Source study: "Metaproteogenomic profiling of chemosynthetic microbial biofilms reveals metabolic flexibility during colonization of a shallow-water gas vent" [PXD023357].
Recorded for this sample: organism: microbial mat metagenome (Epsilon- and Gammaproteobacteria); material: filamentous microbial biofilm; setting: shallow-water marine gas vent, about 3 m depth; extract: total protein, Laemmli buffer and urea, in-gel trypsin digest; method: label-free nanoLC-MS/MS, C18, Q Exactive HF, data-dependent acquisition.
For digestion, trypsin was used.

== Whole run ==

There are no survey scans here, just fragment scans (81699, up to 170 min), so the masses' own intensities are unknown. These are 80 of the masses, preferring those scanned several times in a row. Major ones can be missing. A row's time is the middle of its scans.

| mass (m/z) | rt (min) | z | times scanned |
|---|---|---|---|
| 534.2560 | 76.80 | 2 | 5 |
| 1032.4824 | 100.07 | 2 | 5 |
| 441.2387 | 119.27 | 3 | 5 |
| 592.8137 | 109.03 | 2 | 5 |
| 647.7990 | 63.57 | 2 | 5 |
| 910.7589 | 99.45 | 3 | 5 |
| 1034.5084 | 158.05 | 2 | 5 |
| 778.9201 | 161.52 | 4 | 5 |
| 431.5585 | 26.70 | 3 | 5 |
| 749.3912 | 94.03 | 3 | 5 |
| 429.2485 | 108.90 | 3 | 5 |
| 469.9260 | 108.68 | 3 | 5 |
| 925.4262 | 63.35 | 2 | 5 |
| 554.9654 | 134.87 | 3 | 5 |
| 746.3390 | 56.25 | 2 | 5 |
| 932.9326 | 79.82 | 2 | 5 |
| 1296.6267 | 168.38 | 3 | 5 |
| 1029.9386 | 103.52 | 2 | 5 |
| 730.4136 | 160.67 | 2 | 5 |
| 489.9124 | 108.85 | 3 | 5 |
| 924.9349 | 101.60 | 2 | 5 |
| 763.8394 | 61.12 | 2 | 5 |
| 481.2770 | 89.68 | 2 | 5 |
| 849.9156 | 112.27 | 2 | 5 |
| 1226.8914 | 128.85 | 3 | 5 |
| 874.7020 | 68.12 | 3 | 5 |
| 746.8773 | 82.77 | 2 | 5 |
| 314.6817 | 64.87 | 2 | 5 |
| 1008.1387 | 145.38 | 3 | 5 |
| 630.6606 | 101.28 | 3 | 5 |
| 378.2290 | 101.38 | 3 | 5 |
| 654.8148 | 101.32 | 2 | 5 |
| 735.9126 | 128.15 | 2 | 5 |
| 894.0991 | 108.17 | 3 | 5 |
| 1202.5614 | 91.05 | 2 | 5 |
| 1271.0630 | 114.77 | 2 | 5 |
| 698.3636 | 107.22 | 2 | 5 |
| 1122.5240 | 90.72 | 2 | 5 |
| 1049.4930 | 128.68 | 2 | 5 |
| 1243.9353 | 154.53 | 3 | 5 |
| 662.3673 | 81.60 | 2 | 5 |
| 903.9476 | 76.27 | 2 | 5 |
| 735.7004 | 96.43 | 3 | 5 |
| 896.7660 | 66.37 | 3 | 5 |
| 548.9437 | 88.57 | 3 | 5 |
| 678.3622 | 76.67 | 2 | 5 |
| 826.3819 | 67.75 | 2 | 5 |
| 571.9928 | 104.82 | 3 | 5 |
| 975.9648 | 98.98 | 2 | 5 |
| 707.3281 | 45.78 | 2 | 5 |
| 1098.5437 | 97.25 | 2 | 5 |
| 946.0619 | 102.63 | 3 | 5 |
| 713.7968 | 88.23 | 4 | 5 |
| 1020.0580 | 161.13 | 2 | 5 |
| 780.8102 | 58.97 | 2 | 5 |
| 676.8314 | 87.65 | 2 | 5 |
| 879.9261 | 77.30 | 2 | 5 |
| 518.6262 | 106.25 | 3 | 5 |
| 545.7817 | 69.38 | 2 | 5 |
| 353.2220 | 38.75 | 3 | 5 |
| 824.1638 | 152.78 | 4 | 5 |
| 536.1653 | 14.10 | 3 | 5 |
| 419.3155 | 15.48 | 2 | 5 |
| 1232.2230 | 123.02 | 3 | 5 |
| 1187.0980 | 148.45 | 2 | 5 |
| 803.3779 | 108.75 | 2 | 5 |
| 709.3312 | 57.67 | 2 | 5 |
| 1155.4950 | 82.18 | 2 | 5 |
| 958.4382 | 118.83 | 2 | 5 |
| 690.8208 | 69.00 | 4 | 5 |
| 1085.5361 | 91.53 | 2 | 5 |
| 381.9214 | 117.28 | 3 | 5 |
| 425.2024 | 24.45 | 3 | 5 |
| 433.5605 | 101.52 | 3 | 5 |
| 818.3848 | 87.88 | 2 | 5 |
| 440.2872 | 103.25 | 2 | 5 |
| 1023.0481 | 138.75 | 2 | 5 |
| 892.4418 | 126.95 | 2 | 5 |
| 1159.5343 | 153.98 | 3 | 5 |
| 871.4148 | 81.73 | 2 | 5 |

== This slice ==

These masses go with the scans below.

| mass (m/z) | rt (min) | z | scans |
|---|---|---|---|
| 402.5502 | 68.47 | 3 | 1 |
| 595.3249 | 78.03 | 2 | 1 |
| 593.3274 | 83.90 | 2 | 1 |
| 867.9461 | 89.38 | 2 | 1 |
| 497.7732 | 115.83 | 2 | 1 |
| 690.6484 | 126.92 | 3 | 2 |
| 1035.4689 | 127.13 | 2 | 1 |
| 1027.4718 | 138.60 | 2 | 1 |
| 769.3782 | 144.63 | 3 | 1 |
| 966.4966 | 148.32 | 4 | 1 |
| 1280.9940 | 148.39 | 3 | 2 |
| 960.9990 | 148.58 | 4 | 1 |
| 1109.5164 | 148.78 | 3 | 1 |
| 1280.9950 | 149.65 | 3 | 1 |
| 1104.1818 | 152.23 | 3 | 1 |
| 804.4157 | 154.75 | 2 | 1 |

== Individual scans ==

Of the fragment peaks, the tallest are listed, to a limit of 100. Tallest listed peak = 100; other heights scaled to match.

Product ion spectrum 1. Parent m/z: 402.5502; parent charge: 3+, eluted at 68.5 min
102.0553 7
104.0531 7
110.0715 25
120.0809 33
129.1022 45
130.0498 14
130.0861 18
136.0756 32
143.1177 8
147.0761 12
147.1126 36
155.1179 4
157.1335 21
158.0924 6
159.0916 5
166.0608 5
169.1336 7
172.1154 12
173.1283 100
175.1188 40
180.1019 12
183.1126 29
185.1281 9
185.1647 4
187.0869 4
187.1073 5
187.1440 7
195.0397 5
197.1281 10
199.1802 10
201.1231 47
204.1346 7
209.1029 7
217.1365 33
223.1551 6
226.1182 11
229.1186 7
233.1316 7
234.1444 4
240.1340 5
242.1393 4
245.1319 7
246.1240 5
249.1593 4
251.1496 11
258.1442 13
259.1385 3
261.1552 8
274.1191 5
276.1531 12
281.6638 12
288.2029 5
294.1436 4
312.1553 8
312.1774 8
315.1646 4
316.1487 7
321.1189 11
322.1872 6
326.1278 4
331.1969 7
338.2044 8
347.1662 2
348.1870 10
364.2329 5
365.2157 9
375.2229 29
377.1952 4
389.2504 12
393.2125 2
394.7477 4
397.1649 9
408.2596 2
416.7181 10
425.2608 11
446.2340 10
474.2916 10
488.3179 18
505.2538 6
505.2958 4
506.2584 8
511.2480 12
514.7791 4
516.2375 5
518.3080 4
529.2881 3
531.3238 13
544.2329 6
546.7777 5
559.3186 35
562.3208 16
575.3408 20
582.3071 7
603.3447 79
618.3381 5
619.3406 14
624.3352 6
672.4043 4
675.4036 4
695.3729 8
Suggested sequence: LM[Oxidation]IHALYSNK
Match probability: 99%
Assignments: 104.0531 imm. M | 110.0715 imm. H | 129.1022 y1-H2O | 130.0861 y1-NH3 | 136.0756 imm. Y | 147.1126 y1 | 197.1281 b2-CH4SO | 233.1316 a2 | 261.1552 y2 | 348.1870 y3 | 416.7181 y7²⁺ | 511.2480 y4 | 514.7791 y9-CH4SO²⁺ | 518.3080 b5-CH4SO | 546.7777 y9²⁺ | 582.3071 b5 | 624.3352 y5 | 695.3729 y6

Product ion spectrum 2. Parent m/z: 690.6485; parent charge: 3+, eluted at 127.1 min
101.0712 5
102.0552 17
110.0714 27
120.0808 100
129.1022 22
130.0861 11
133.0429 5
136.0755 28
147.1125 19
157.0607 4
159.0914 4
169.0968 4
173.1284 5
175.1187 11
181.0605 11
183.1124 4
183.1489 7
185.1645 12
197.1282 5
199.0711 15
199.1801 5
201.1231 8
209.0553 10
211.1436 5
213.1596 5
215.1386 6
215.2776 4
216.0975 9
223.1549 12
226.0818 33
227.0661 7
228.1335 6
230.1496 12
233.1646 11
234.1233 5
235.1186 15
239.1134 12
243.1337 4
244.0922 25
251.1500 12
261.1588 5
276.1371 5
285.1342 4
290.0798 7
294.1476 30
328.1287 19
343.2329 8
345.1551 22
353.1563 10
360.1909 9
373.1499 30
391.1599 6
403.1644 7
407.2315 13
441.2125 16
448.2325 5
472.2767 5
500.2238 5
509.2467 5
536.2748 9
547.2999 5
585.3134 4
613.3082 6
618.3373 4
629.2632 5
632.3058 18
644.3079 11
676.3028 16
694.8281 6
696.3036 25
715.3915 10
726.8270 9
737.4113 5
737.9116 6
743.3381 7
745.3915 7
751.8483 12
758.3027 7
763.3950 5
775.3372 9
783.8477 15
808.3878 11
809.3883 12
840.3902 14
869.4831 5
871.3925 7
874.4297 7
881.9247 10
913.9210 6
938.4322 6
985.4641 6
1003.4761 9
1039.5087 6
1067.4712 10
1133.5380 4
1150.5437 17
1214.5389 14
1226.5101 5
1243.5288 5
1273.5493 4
Suggested sequence: none found

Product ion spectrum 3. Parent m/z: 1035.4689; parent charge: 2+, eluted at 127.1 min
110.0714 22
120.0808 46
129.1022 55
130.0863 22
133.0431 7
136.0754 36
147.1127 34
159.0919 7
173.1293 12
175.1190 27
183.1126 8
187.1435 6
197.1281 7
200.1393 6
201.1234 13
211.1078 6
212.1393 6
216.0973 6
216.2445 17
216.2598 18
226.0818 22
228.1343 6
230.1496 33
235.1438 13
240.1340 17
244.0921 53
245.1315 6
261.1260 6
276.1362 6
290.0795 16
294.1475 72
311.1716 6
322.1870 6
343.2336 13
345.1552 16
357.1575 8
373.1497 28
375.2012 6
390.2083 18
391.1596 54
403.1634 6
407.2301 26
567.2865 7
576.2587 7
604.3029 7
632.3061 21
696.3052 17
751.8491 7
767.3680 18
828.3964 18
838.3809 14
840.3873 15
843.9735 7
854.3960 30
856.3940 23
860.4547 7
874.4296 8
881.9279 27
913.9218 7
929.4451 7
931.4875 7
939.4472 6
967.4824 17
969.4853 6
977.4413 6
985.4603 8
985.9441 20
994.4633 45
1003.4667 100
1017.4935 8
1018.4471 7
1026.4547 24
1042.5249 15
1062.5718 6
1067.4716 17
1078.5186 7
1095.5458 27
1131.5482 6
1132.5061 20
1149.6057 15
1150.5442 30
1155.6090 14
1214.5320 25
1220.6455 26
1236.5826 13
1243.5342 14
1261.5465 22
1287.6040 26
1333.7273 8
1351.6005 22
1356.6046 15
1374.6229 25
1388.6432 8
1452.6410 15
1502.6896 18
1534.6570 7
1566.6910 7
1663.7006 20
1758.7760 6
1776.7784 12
Suggested sequence: none found

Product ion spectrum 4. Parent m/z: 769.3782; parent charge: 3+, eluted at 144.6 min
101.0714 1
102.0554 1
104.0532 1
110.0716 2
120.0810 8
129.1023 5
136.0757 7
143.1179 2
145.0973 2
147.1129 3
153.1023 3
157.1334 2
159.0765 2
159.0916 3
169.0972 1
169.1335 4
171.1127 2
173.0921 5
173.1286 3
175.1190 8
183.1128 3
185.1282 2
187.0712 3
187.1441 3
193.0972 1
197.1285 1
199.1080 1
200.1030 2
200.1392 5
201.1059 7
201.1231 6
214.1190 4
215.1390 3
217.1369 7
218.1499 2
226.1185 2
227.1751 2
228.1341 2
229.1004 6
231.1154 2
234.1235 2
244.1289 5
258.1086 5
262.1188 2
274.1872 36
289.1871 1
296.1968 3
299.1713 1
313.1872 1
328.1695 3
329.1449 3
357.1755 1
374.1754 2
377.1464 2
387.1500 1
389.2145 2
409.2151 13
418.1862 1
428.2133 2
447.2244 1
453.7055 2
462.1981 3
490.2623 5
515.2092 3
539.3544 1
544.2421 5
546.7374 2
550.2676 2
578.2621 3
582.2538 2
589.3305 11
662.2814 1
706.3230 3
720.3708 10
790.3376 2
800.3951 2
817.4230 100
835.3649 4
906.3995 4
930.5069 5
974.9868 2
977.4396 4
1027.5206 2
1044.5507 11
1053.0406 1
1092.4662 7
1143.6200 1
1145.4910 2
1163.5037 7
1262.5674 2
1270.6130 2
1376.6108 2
Suggested sequence: LMEGFQEAADAVNVPMVT[Formyl]TVR
Match probability: 40%
Alternative assignments: LMEGFQEAADAVNVPMVTT[Formyl]VR (confidence 40%); anything else (confidence 20%)
Assignments, taking the likeliest candidate: 101.0714 imm. Q | 102.0554 imm. E | 104.0532 imm. M | 120.0810 imm. F | 175.1190 y1 | 217.1369 a2 | 244.1289 y4-NH3²⁺ | 258.1086 internal AAD | 274.1872 y2 | 313.1872 internal VNV | 328.1695 internal VPM | 329.1449 internal QEA | 357.1755 internal ADAV | 374.1754 b3 | 387.1500 internal EAAD | 462.1981 internal EGFQ | 550.2676 a5 | 578.2621 b5 | 706.3230 b6 | 835.3649 b7 | 906.3995 b8 | 930.5069 y8 | 977.4396 b9 | 1027.5206 y9-NH3 | 1044.5507 y9 | 1092.4662 b10 | 1143.6200 y10 | 1145.4910 b11-H2O | 1163.5037 b11 | 1262.5674 b12 | 1376.6108 b13

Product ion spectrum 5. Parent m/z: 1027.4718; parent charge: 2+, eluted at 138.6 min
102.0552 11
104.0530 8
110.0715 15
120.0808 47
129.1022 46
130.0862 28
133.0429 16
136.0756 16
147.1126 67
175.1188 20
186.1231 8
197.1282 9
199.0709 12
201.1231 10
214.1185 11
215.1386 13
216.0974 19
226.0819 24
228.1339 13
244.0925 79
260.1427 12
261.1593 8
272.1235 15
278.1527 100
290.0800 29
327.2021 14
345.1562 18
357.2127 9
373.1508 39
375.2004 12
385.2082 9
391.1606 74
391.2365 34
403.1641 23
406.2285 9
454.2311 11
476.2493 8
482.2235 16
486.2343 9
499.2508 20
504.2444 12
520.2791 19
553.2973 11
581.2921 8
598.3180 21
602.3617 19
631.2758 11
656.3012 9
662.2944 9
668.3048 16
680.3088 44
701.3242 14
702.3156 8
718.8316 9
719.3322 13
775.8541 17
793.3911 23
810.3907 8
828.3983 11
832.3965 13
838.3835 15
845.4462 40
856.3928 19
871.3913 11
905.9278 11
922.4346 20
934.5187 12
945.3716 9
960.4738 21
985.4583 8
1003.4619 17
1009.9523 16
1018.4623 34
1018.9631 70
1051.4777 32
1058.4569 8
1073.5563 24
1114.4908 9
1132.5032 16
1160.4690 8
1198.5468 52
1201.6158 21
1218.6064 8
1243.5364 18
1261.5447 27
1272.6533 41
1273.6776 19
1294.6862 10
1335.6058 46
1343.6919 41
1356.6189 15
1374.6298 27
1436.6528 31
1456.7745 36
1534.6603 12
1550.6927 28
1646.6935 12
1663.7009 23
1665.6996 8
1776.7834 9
Suggested sequence: no reliable match

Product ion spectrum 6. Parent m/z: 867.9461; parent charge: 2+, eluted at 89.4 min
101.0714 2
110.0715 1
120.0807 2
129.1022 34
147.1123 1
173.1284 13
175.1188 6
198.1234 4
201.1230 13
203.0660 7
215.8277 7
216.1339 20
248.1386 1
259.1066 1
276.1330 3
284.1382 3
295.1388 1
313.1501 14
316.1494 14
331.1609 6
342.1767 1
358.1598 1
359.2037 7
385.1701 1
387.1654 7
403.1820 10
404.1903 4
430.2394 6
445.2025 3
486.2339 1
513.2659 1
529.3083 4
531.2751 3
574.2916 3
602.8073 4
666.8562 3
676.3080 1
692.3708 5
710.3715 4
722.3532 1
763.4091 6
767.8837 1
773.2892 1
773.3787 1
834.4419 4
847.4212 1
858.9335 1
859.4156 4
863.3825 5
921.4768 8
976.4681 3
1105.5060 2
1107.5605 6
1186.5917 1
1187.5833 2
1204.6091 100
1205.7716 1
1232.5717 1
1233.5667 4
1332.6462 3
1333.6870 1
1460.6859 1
Suggested sequence: SLDSKPWSAAYVAPSR
Match probability: 99%
Assignments: 173.1284 a2 | 175.1188 y1 | 198.1234 internal SK-H2O | 201.1230 b2 | 203.0660 internal DS | 216.1339 internal SK | 284.1382 internal PW | 313.1501 internal DSK-H2O | 316.1494 b3 | 331.1609 internal DSK | 342.1767 y3-NH3 | 359.2037 y3 | 385.1701 b4-H2O | 403.1820 b4 | 430.2394 y4 | 513.2659 b5-H2O | 529.3083 y5 | 531.2751 b5 | 602.8073 y11²⁺ | 666.8562 y12²⁺ | 676.3080 internal PWSAAY | 692.3708 y6 | 710.3715 y13²⁺ | 763.4091 y7 | 767.8837 y14²⁺ | 834.4419 y8 | 858.9335 precursor-H2O²⁺ | 921.4768 y9 | 1107.5605 y10 | 1186.5917 y11-H2O | 1187.5833 y11-NH3 | 1204.6091 y11

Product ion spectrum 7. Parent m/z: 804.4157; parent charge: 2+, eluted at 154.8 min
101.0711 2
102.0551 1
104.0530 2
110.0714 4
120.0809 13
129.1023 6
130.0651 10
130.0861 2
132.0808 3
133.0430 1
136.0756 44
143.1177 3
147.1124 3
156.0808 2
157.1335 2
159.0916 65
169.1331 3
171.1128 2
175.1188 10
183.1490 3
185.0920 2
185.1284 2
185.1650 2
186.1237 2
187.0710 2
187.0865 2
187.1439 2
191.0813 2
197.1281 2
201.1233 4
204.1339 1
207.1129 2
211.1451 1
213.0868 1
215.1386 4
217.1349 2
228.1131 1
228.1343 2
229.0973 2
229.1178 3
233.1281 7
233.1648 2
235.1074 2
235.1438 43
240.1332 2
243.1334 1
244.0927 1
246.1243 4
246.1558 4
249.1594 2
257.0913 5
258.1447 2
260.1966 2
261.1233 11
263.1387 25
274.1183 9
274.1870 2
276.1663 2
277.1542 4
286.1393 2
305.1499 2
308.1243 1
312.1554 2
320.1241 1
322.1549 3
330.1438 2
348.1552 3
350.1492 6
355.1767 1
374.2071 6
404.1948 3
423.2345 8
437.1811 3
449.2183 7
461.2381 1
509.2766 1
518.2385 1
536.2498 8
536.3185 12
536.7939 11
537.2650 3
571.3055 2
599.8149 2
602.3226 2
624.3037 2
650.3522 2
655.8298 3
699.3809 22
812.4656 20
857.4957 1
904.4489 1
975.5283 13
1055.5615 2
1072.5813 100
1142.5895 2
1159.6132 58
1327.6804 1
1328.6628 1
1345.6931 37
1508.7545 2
Suggested sequence: VYWSPYLYIFSR[Methyl]
Match probability: 45%
Alternative assignments: anything else (confidence 55%)
Assignments: 120.0809 imm. F | 136.0756 imm. Y | 159.0916 imm. W | 185.0920 internal SP | 207.1129 internal FS-CO | 233.1281 internal PY-CO | 235.1074 internal FS | 235.1438 a2 | 246.1243 internal WS-CO | 249.1594 internal YL-CO | 261.1233 internal PY | 263.1387 b2 | 274.1183 internal WS | 276.1663 y2 | 277.1542 internal YL | 322.1549 internal YW-CO | 330.1438 internal SPY-H2O | 348.1552 internal SPY | 350.1492 internal YW | 374.2071 internal PYL | 423.2345 y3 | 437.1811 internal YWS | 449.2183 b3 | 461.2381 internal SPYL | 518.2385 b4-H2O | 536.2498 b4 | 536.3185 y4 | 536.7939 y8²⁺ | 571.3055 y9-H2O²⁺ | 650.3522 internal PYLYI | 699.3809 y5 | 812.4656 y6 | 975.5283 y7 | 1055.5615 y8-NH3 | 1072.5813 y8 | 1142.5895 y9-NH3 | 1159.6132 y9 | 1327.6804 y10-H2O | 1328.6628 y10-NH3 | 1345.6931 y10 | 1508.7545 y11

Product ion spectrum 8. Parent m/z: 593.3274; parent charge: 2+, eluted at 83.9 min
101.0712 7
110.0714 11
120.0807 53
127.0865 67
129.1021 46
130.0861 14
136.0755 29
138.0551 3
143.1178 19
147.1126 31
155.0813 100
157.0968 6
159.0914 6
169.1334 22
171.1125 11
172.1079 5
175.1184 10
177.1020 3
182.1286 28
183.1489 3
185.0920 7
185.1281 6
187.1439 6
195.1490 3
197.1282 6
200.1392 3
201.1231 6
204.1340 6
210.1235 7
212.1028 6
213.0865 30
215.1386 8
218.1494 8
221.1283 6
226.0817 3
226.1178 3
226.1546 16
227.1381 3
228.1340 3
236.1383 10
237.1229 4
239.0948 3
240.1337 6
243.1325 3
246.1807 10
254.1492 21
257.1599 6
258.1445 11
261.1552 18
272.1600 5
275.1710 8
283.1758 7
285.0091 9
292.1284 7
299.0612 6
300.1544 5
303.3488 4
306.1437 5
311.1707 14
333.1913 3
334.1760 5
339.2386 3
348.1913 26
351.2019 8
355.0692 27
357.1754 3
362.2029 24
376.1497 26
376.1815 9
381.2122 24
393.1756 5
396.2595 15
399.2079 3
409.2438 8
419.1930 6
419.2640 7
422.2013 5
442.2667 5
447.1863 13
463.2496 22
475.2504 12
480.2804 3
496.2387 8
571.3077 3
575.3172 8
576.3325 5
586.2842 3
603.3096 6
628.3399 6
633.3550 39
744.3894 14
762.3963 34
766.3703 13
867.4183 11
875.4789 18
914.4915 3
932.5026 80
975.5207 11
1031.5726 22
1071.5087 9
Suggested sequence: GPVGLEGLTSQK
Match probability: 99%
Assignments: 101.0712 imm. Q | 127.0865 a2 | 129.1021 y1-H2O | 130.0861 y1-NH3 | 143.1178 internal GL-CO | 147.1126 y1 | 155.0813 b2 | 157.0968 internal VG | 169.1334 internal PV-CO | 171.1125 internal GL | 187.1439 internal LT-CO | 197.1282 internal PV | 215.1386 internal LT | 226.1546 a3 | 236.1383 b3-H2O | 243.1325 internal LE | 254.1492 b3 | 257.1599 y2-H2O | 258.1445 y2-NH3 | 272.1600 internal GLT | 275.1710 y2 | 283.1758 a4 | 300.1544 internal GLE | 311.1707 b4 | 357.1754 internal GLEG | 362.2029 y3 | 463.2496 y4 | 576.3325 y5 | 633.3550 y6 | 744.3894 y7-H2O | 762.3963 y7 | 875.4789 y8 | 914.4915 y9-H2O | 932.5026 y9 | 1031.5726 y10

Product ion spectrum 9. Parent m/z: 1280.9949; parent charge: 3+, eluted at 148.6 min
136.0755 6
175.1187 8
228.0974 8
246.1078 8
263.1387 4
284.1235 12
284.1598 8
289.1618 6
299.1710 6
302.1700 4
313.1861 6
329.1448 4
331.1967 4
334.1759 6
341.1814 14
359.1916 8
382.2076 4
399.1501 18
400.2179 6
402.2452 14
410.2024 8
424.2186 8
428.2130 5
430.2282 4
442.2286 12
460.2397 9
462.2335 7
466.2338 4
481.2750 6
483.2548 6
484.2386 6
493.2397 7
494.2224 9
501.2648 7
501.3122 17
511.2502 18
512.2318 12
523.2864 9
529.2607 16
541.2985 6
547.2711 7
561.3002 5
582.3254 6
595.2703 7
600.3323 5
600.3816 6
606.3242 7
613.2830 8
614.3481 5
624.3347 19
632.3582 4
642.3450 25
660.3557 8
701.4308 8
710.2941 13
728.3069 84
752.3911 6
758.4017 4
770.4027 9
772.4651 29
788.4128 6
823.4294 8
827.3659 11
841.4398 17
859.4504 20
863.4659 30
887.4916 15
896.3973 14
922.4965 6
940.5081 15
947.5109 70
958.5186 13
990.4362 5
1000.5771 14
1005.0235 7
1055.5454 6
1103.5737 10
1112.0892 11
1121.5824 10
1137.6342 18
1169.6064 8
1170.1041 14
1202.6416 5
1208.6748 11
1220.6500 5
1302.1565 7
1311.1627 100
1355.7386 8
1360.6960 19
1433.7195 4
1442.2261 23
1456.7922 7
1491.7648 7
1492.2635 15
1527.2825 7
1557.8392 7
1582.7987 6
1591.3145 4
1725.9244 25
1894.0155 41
Suggested sequence: TGSITSIQAVYVPADDLTDPAPATTFAHLDATVVLNR
Match probability: 99%
Assignments: 136.0755 imm. Y | 175.1187 y1 | 228.0974 b3-H2O | 246.1078 b3 | 263.1387 internal VY | 284.1235 internal PAD | 284.1598 internal SIT-H2O | 289.1618 y2 | 299.1710 internal QAV | 302.1700 internal SIT | 313.1861 internal IQA | 331.1967 a4 | 334.1759 internal AVY | 341.1814 b4-H2O | 359.1916 b4 | 399.1501 internal PADD | 400.2179 internal SIQA | 402.2452 y3 | 430.2282 internal TSIQ | 442.2286 b5-H2O | 460.2397 b5 | 462.2335 internal QAVY | 501.3122 y4 | 512.2318 internal PADDL | 529.2607 b6-H2O | 547.2711 b6 | 600.3816 y5 | 613.2830 internal PADDLT | 632.3582 a7 | 642.3450 b7-H2O | 660.3557 b7 | 701.4308 y6 | 770.4027 b8-H2O | 772.4651 y7 | 788.4128 b8 | 841.4398 b9-H2O | 859.4504 b9 | 863.4659 y16²⁺ | 887.4916 y8 | 940.5081 b10-H2O | 947.5109 y18²⁺ | 958.5186 b10 | 1000.5771 y9 | 1005.0235 y19²⁺ | 1055.5454 y20²⁺ | 1103.5737 b11-H2O | 1112.0892 y21²⁺ | 1121.5824 b11 | 1137.6342 y10 | 1169.6064 y22²⁺ | 1170.1041 y22²⁺ iso1 | 1202.6416 b12-H2O | 1208.6748 y11 | 1220.6500 b12 | 1302.1565 y25-H2O²⁺ | 1311.1627 y25²⁺ | 1355.7386 y12 | 1360.6960 y26²⁺ | 1433.7195 y27-NH3²⁺ | 1442.2261 y27²⁺ | 1456.7922 y13 | 1491.7648 y28²⁺ | 1492.2635 y28²⁺ iso1 | 1527.2825 y29²⁺ | 1557.8392 y14 | 1582.7987 y30-NH3²⁺ | 1591.3145 y30²⁺ | 1725.9244 y16 | 1894.0155 y18

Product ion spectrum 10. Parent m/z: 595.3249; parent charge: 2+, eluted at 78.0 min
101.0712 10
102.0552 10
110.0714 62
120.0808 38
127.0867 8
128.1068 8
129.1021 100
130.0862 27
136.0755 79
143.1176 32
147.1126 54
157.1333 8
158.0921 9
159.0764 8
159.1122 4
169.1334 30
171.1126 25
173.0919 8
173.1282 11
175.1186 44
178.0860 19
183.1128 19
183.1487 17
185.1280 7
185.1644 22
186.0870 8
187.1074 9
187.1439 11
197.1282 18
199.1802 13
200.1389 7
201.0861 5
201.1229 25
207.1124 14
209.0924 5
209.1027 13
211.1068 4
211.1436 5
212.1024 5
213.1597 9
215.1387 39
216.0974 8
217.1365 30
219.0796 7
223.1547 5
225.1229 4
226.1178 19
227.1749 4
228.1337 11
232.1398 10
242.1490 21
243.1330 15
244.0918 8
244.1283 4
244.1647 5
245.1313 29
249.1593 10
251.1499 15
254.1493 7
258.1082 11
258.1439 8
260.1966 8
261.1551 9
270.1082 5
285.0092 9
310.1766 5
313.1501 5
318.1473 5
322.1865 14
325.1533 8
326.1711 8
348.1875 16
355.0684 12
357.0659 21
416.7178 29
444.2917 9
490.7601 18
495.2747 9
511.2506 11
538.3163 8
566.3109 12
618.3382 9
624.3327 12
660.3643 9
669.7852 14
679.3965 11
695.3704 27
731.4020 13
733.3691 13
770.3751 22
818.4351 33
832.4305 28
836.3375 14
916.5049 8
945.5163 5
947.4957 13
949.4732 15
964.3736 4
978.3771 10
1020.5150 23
Against scan 1, the neutral mass is about 15.99 Da lighter. Recurring here: that scan's y1, y2, y3, y4, y5, y6 and y7²⁺. Shifted by that mass: that scan's b5 to 566.3109.
Suggested sequence: LMIHALYSNK
Match probability: 99%
Assignments: 110.0714 imm. H | 129.1021 y1-H2O | 130.0862 y1-NH3 | 136.0755 imm. Y | 147.1126 y1 | 217.1365 a2 | 244.1283 y2-NH3 | 245.1313 b2 | 261.1551 y2 | 322.1865 internal IHA | 348.1875 y3 | 416.7178 y7²⁺ | 495.2747 b4 | 511.2506 y4 | 538.3163 a5 | 566.3109 b5 | 624.3327 y5 | 679.3965 b6 | 695.3704 y6 | 832.4305 y7 | 945.5163 y8

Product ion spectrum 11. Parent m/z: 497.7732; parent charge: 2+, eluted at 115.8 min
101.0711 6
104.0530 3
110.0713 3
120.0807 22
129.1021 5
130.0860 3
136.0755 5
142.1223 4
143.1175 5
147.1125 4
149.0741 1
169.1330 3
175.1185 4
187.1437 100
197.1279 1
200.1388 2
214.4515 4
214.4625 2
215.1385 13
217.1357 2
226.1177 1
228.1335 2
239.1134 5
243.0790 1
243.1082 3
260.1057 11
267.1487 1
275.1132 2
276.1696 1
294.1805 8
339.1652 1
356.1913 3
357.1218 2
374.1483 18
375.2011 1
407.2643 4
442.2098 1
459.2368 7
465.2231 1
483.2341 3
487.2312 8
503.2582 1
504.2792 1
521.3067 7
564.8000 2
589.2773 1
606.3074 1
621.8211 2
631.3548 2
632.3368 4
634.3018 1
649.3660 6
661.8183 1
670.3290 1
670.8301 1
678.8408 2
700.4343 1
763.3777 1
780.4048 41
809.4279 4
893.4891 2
Suggested sequence: TIMQNIFK
Match probability: 99%
Assignments: 101.0711 imm. Q | 104.0530 imm. M | 120.0807 imm. F | 129.1021 y1-H2O | 130.0860 y1-NH3 | 147.1125 y1 | 187.1437 a2 | 197.1279 b2-H2O | 200.1388 internal NI-CO | 215.1385 b2 | 228.1335 internal NI | 243.1082 internal QN | 260.1057 internal MQ | 276.1696 y2-H2O | 294.1805 y2 | 356.1913 internal QNI | 374.1483 internal MQN | 375.2011 internal NIF | 407.2643 y3 | 487.2312 internal IMQN | 503.2582 internal QNIF | 504.2792 y4-NH3 | 521.3067 y4 | 632.3368 y5-NH3 | 649.3660 y5 | 763.3777 y6-NH3 | 780.4048 y6 | 893.4891 y7

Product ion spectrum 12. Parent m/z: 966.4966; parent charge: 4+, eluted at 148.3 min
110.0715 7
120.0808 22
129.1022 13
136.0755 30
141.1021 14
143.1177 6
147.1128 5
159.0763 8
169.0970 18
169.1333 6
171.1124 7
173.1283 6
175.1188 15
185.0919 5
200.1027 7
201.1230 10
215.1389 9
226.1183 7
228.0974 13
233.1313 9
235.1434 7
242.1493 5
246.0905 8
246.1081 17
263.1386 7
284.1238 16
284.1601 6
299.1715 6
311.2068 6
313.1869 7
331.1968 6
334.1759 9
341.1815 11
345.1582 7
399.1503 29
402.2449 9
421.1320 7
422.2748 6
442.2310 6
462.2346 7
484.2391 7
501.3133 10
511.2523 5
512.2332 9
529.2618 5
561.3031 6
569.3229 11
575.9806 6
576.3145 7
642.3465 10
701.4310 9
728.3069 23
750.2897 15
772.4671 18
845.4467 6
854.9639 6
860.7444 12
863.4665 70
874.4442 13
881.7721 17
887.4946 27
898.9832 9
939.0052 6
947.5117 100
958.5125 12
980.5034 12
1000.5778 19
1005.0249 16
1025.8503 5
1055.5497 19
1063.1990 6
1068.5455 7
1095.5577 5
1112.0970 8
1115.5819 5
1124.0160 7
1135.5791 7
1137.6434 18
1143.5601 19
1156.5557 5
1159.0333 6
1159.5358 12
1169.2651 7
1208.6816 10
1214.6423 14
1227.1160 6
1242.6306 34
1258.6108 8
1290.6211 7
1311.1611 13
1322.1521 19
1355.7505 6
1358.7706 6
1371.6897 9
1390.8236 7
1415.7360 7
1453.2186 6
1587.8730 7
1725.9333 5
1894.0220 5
Suggested sequence: unassigned

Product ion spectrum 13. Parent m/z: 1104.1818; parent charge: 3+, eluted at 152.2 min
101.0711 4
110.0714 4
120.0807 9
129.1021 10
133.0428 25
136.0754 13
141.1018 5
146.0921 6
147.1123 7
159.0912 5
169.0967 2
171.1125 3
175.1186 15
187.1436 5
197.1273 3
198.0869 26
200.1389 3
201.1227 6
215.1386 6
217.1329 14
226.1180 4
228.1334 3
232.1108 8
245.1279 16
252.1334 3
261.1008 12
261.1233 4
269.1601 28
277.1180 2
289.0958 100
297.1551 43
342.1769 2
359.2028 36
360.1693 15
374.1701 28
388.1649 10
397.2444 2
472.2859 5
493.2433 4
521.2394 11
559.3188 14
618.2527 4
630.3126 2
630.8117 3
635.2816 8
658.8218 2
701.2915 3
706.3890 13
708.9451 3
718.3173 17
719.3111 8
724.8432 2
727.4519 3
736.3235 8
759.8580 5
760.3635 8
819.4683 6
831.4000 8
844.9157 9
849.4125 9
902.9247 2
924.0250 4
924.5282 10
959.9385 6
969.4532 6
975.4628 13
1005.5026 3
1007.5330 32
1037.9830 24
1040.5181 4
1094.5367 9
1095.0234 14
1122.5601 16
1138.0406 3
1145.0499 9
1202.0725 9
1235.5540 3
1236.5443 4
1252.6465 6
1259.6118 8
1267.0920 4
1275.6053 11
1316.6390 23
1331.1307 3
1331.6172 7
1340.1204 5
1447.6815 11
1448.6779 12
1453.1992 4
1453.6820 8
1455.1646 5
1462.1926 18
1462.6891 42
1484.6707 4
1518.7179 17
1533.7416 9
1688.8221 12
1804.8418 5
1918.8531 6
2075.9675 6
Suggested sequence: AGC[Carbamidomethyl]VPFEFNTIGVDDGIAMGHDGMLFSLPSR
Match probability: 99%
Assignments: 101.0711 a2 | 110.0714 imm. H | 120.0807 imm. F | 133.0428 imm. C(cam) | 171.1125 internal IG | 175.1186 y1 | 187.1436 internal TI-CO | 197.1273 internal VP | 201.1227 internal SL | 215.1386 internal TI | 228.1334 y4-NH3²⁺ | 245.1279 y2-NH3 | 261.1008 a3 | 277.1180 internal FE | 289.0958 b3 | 342.1769 y3-NH3 | 359.2028 y3 | 360.1693 a4 | 374.1701 internal PFE | 388.1649 b4 | 472.2859 y4 | 521.2394 internal PFEF | 559.3188 y5 | 630.3126 y11²⁺ | 630.8117 y11²⁺ iso1 | 635.2816 internal PFEFN | 658.8218 y12²⁺ | 706.3890 y6 | 736.3235 internal PFEFNT | 759.8580 y14²⁺ | 760.3635 y14²⁺ iso1 | 819.4683 y7 | 844.9157 y16²⁺ | 959.9385 y18²⁺ | 1007.5330 y9 | 1037.9830 y20²⁺ | 1094.5367 y21²⁺ | 1122.5601 y10 | 1145.0499 y22²⁺ | 1202.0725 y23²⁺ | 1259.6118 y11 | 1267.0920 y24-NH3²⁺ | 1275.6053 y24²⁺ | 1316.6390 y12 | 1331.1307 y25-H2O²⁺ | 1331.6172 y25-NH3²⁺ | 1340.1204 y25²⁺ | 1447.6815 y13 | 1448.6779 y13 iso1 | 1453.1992 y27-H2O²⁺ | 1453.6820 y27-NH3²⁺ | 1462.1926 y27²⁺ | 1462.6891 y27²⁺ iso1 | 1518.7179 y14 | 1688.8221 y16 | 1918.8531 y18

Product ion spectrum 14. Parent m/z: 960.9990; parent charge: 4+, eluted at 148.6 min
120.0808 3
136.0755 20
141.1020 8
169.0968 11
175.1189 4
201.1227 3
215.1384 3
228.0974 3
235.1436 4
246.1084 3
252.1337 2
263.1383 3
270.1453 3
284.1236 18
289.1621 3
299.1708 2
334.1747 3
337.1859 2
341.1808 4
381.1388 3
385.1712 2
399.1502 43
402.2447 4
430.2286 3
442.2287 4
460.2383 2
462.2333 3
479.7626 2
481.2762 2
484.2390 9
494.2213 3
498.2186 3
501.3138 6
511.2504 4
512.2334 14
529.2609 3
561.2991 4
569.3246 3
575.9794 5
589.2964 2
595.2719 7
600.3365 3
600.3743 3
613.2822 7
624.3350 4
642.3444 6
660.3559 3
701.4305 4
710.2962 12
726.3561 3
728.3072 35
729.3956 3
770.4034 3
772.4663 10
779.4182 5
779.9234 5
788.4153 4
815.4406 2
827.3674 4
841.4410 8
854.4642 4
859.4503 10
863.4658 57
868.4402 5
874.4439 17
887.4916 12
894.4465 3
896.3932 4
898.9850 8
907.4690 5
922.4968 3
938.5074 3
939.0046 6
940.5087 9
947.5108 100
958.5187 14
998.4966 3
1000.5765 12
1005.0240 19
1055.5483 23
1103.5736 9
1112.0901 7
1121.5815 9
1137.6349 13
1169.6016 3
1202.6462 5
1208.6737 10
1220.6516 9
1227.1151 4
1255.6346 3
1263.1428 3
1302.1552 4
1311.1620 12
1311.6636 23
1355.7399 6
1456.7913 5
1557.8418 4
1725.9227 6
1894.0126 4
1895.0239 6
Same neutral mass as scan 9, at another charge and at about the same time. Shared peaks include that scan's y16²⁺, y18, y18²⁺, y19²⁺, y20²⁺, y21²⁺, y22²⁺ and y25²⁺.
Suggested sequence: TGSITSIQAVYVPADDLTDPAPATTFAHLDATVVLNR
Match probability: 99%
Assignments: 120.0808 imm. F | 136.0755 imm. Y | 141.1020 internal PA-CO | 169.0968 internal PA | 175.1189 y1 | 201.1227 internal SI | 215.1384 internal IT | 228.0974 b3-H2O | 235.1436 internal VY-CO | 246.1084 b3 | 252.1337 internal PAT-H2O | 263.1383 internal VY | 270.1453 internal PAT | 284.1236 internal PAD | 289.1621 y2 | 299.1708 internal QAV | 334.1747 internal AVY | 337.1859 internal PAPA | 341.1808 b4-H2O | 385.1712 internal TDPA | 399.1502 internal PADD | 402.2447 y3 | 430.2286 internal TSIQ | 442.2287 b5-H2O | 460.2383 b5 | 462.2333 internal QAVY | 501.3138 y4 | 512.2334 internal PADDL | 529.2609 b6-H2O | 569.3246 y10²⁺ | 575.9794 y16³⁺ | 589.2964 internal PATTFA | 613.2822 internal PADDLT | 642.3444 b7-H2O | 660.3559 b7 | 701.4305 y6 | 770.4034 b8-H2O | 772.4663 y7 | 779.4182 y14²⁺ | 779.9234 y14²⁺ iso1 | 788.4153 b8 | 841.4410 b9-H2O | 854.4642 y16-H2O²⁺ | 859.4503 b9 | 863.4658 y16²⁺ | 874.4439 y25³⁺ | 887.4916 y8 | 898.9850 y17²⁺ | 907.4690 y26³⁺ | 938.5074 y18-H2O²⁺ | 939.0046 y18-NH3²⁺ | 940.5087 b10-H2O | 947.5108 y18²⁺ | 958.5187 b10 | 1000.5765 y9 | 1005.0240 y19²⁺ | 1055.5483 y20²⁺ | 1103.5736 b11-H2O | 1112.0901 y21²⁺ | 1121.5815 b11 | 1137.6349 y10 | 1169.6016 y22²⁺ | 1202.6462 b12-H2O | 1208.6737 y11 | 1220.6516 b12 | 1227.1151 y23²⁺ | 1302.1552 y25-H2O²⁺ | 1311.1620 y25²⁺ | 1311.6636 y25²⁺ iso1 | 1355.7399 y12 | 1456.7913 y13 | 1557.8418 y14 | 1725.9227 y16 | 1894.0126 y18 | 1895.0239 y18 iso1

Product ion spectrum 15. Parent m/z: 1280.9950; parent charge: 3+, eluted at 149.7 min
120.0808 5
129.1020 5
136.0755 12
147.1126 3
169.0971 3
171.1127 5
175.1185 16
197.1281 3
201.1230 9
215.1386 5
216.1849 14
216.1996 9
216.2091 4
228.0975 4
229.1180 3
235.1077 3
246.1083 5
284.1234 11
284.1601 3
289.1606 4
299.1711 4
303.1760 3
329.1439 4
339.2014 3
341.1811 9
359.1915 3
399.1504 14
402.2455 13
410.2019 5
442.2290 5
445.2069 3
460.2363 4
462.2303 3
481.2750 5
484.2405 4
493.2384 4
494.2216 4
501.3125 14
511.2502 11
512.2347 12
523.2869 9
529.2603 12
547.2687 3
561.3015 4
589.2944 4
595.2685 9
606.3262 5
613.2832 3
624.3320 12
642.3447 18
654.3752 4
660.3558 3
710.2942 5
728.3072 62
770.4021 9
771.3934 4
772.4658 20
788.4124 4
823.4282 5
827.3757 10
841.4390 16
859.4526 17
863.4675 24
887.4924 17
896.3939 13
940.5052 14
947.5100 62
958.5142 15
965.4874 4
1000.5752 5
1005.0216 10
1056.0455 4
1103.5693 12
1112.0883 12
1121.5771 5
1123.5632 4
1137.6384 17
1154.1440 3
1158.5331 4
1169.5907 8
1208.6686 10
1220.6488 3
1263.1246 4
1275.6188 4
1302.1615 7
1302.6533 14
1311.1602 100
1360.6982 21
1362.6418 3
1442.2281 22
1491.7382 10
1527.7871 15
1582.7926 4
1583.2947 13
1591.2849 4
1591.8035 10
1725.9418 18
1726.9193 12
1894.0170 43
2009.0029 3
The same precursor as scan 9. Shared peaks include scan 9's y18, y18²⁺, y19²⁺, y21²⁺, y22²⁺, y25²⁺, y26²⁺ and y27²⁺.
Suggested sequence: TGSITSIQAVYVPADDLTDPAPATTFAHLDATVVLNR
Match probability: 99%
Assignments: 120.0808 imm. F | 136.0755 imm. Y | 169.0971 internal PA | 171.1127 internal AV | 175.1185 y1 | 197.1281 internal VP | 201.1230 internal SI | 215.1386 internal IT | 228.0975 b3-H2O | 229.1180 internal DL | 246.1083 b3 | 284.1234 internal PAD | 289.1606 y2 | 299.1711 internal QAV | 341.1811 b4-H2O | 359.1915 b4 | 399.1504 internal PADD | 402.2455 y3 | 442.2290 b5-H2O | 460.2363 b5 | 462.2303 internal QAVY | 501.3125 y4 | 512.2347 internal PADDL | 529.2603 b6-H2O | 547.2687 b6 | 589.2944 internal PATTFA | 613.2832 internal PADDLT | 642.3447 b7-H2O | 660.3558 b7 | 770.4021 b8-H2O | 771.3934 b8-NH3 | 772.4658 y7 | 788.4124 b8 | 841.4390 b9-H2O | 859.4526 b9 | 863.4675 y16²⁺ | 887.4924 y8 | 940.5052 b10-H2O | 947.5100 y18²⁺ | 958.5142 b10 | 1000.5752 y9 | 1005.0216 y19²⁺ | 1103.5693 b11-H2O | 1112.0883 y21²⁺ | 1121.5771 b11 | 1137.6384 y10 | 1169.5907 y22²⁺ | 1208.6686 y11 | 1220.6488 b12 | 1302.1615 y25-H2O²⁺ | 1302.6533 y25-NH3²⁺ | 1311.1602 y25²⁺ | 1360.6982 y26²⁺ | 1442.2281 y27²⁺ | 1582.7926 y30-NH3²⁺ | 1583.2947 y30-NH3²⁺ iso1 | 1725.9418 y16 | 1894.0170 y18

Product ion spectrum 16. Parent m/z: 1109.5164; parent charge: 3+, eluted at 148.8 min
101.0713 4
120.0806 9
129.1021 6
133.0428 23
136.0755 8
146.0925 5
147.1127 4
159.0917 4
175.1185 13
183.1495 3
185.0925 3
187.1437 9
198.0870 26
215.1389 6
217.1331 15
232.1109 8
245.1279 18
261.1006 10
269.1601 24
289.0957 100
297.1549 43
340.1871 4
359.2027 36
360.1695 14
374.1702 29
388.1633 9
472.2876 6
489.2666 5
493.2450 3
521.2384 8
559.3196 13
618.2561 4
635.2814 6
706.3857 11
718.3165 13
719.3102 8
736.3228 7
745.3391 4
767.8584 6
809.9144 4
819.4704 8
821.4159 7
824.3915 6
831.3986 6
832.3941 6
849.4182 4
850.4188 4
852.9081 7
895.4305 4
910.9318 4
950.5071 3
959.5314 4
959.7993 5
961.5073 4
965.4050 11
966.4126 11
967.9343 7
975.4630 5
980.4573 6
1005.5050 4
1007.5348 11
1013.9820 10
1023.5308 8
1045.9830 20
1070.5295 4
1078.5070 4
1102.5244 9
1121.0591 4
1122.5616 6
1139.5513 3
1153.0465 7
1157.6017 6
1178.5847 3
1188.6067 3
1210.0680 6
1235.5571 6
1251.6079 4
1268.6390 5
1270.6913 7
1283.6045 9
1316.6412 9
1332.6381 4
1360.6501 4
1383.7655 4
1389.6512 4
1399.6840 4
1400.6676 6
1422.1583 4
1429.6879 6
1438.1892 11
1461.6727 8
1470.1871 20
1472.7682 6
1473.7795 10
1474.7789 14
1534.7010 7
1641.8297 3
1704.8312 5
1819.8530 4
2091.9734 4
Compared with scan 13, the neutral mass is about 16.00 Da heavier. The peaks in common include that scan's y3, y4, y5, y6, y7, y9, y10 and y12. Moved by the same mass, divided by the ion's charge: scan 13's y14 to 1534.7010, y14²⁺ to 767.8584, y16 to 1704.8312, y16²⁺ to 852.9081, y18²⁺ to 967.9343.
Suggested sequence: AGC[Carbamidomethyl]VPFEFNTIGVDDGIAM[Oxidation]GHDGMLFSLPSR
Match probability: 99%
Assignments: 101.0713 a2 | 120.0806 imm. F | 133.0428 imm. C(cam) | 175.1185 y1 | 185.0925 internal PS | 187.1437 internal TI-CO | 215.1389 internal TI | 217.1331 internal PF-CO | 245.1279 internal PF | 261.1006 a3 | 289.0957 b3 | 359.2027 y3 | 360.1695 a4 | 374.1702 internal PFE | 388.1633 b4 | 472.2876 y4 | 521.2384 internal PFEF | 559.3196 y5 | 635.2814 internal PFEFN | 706.3857 y6 | 736.3228 internal PFEFNT | 767.8584 y14²⁺ | 819.4704 y7 | 824.3915 y15²⁺ | 852.9081 y16²⁺ | 950.5071 y8 | 967.9343 y18²⁺ | 1007.5348 y9 | 1013.9820 y20-CH4SO²⁺ | 1045.9830 y20²⁺ | 1070.5295 y21-CH4SO²⁺ | 1102.5244 y21²⁺ | 1122.5616 y10 | 1153.0465 y22²⁺ | 1210.0680 y23²⁺ | 1251.6079 y24-CH4SO²⁺ | 1283.6045 y24²⁺ | 1316.6412 y12 | 1399.6840 y13-CH4SO | 1438.1892 y27-CH4SO²⁺ | 1461.6727 y27-NH3²⁺ | 1470.1871 y27²⁺ | 1534.7010 y14 | 1704.8312 y16 | 1819.8530 y17

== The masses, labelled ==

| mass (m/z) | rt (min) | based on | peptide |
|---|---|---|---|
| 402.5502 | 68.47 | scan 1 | LM[Oxidation]IHALYSNK |
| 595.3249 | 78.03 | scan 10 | LMIHALYSNK |
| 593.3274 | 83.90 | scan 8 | GPVGLEGLTSQK |
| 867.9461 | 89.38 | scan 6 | SLDSKPWSAAYVAPSR |
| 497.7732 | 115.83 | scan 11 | TIMQNIFK |
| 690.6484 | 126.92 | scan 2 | unknown |
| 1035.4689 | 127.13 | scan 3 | unknown |
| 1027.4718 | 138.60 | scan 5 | unknown |
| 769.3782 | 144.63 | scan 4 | LMEGFQEAADAVNVPMVT[Formyl]TVR (site uncertain) |
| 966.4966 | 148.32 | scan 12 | unknown |
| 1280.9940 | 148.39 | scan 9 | TGSITSIQAVYVPADDLTDPAPATTFAHLDATVVLNR |
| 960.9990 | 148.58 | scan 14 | TGSITSIQAVYVPADDLTDPAPATTFAHLDATVVLNR |
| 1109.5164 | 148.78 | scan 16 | AGC[Carbamidomethyl]VPFEFNTIGVDDGIAM[Oxidation]GHDGMLFSLPSR |
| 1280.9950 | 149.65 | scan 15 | TGSITSIQAVYVPADDLTDPAPATTFAHLDATVVLNR |
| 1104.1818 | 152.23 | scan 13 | AGC[Carbamidomethyl]VPFEFNTIGVDDGIAMGHDGMLFSLPSR |
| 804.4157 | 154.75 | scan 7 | VYWSPYLYIFSR[Methyl] (only a guess) |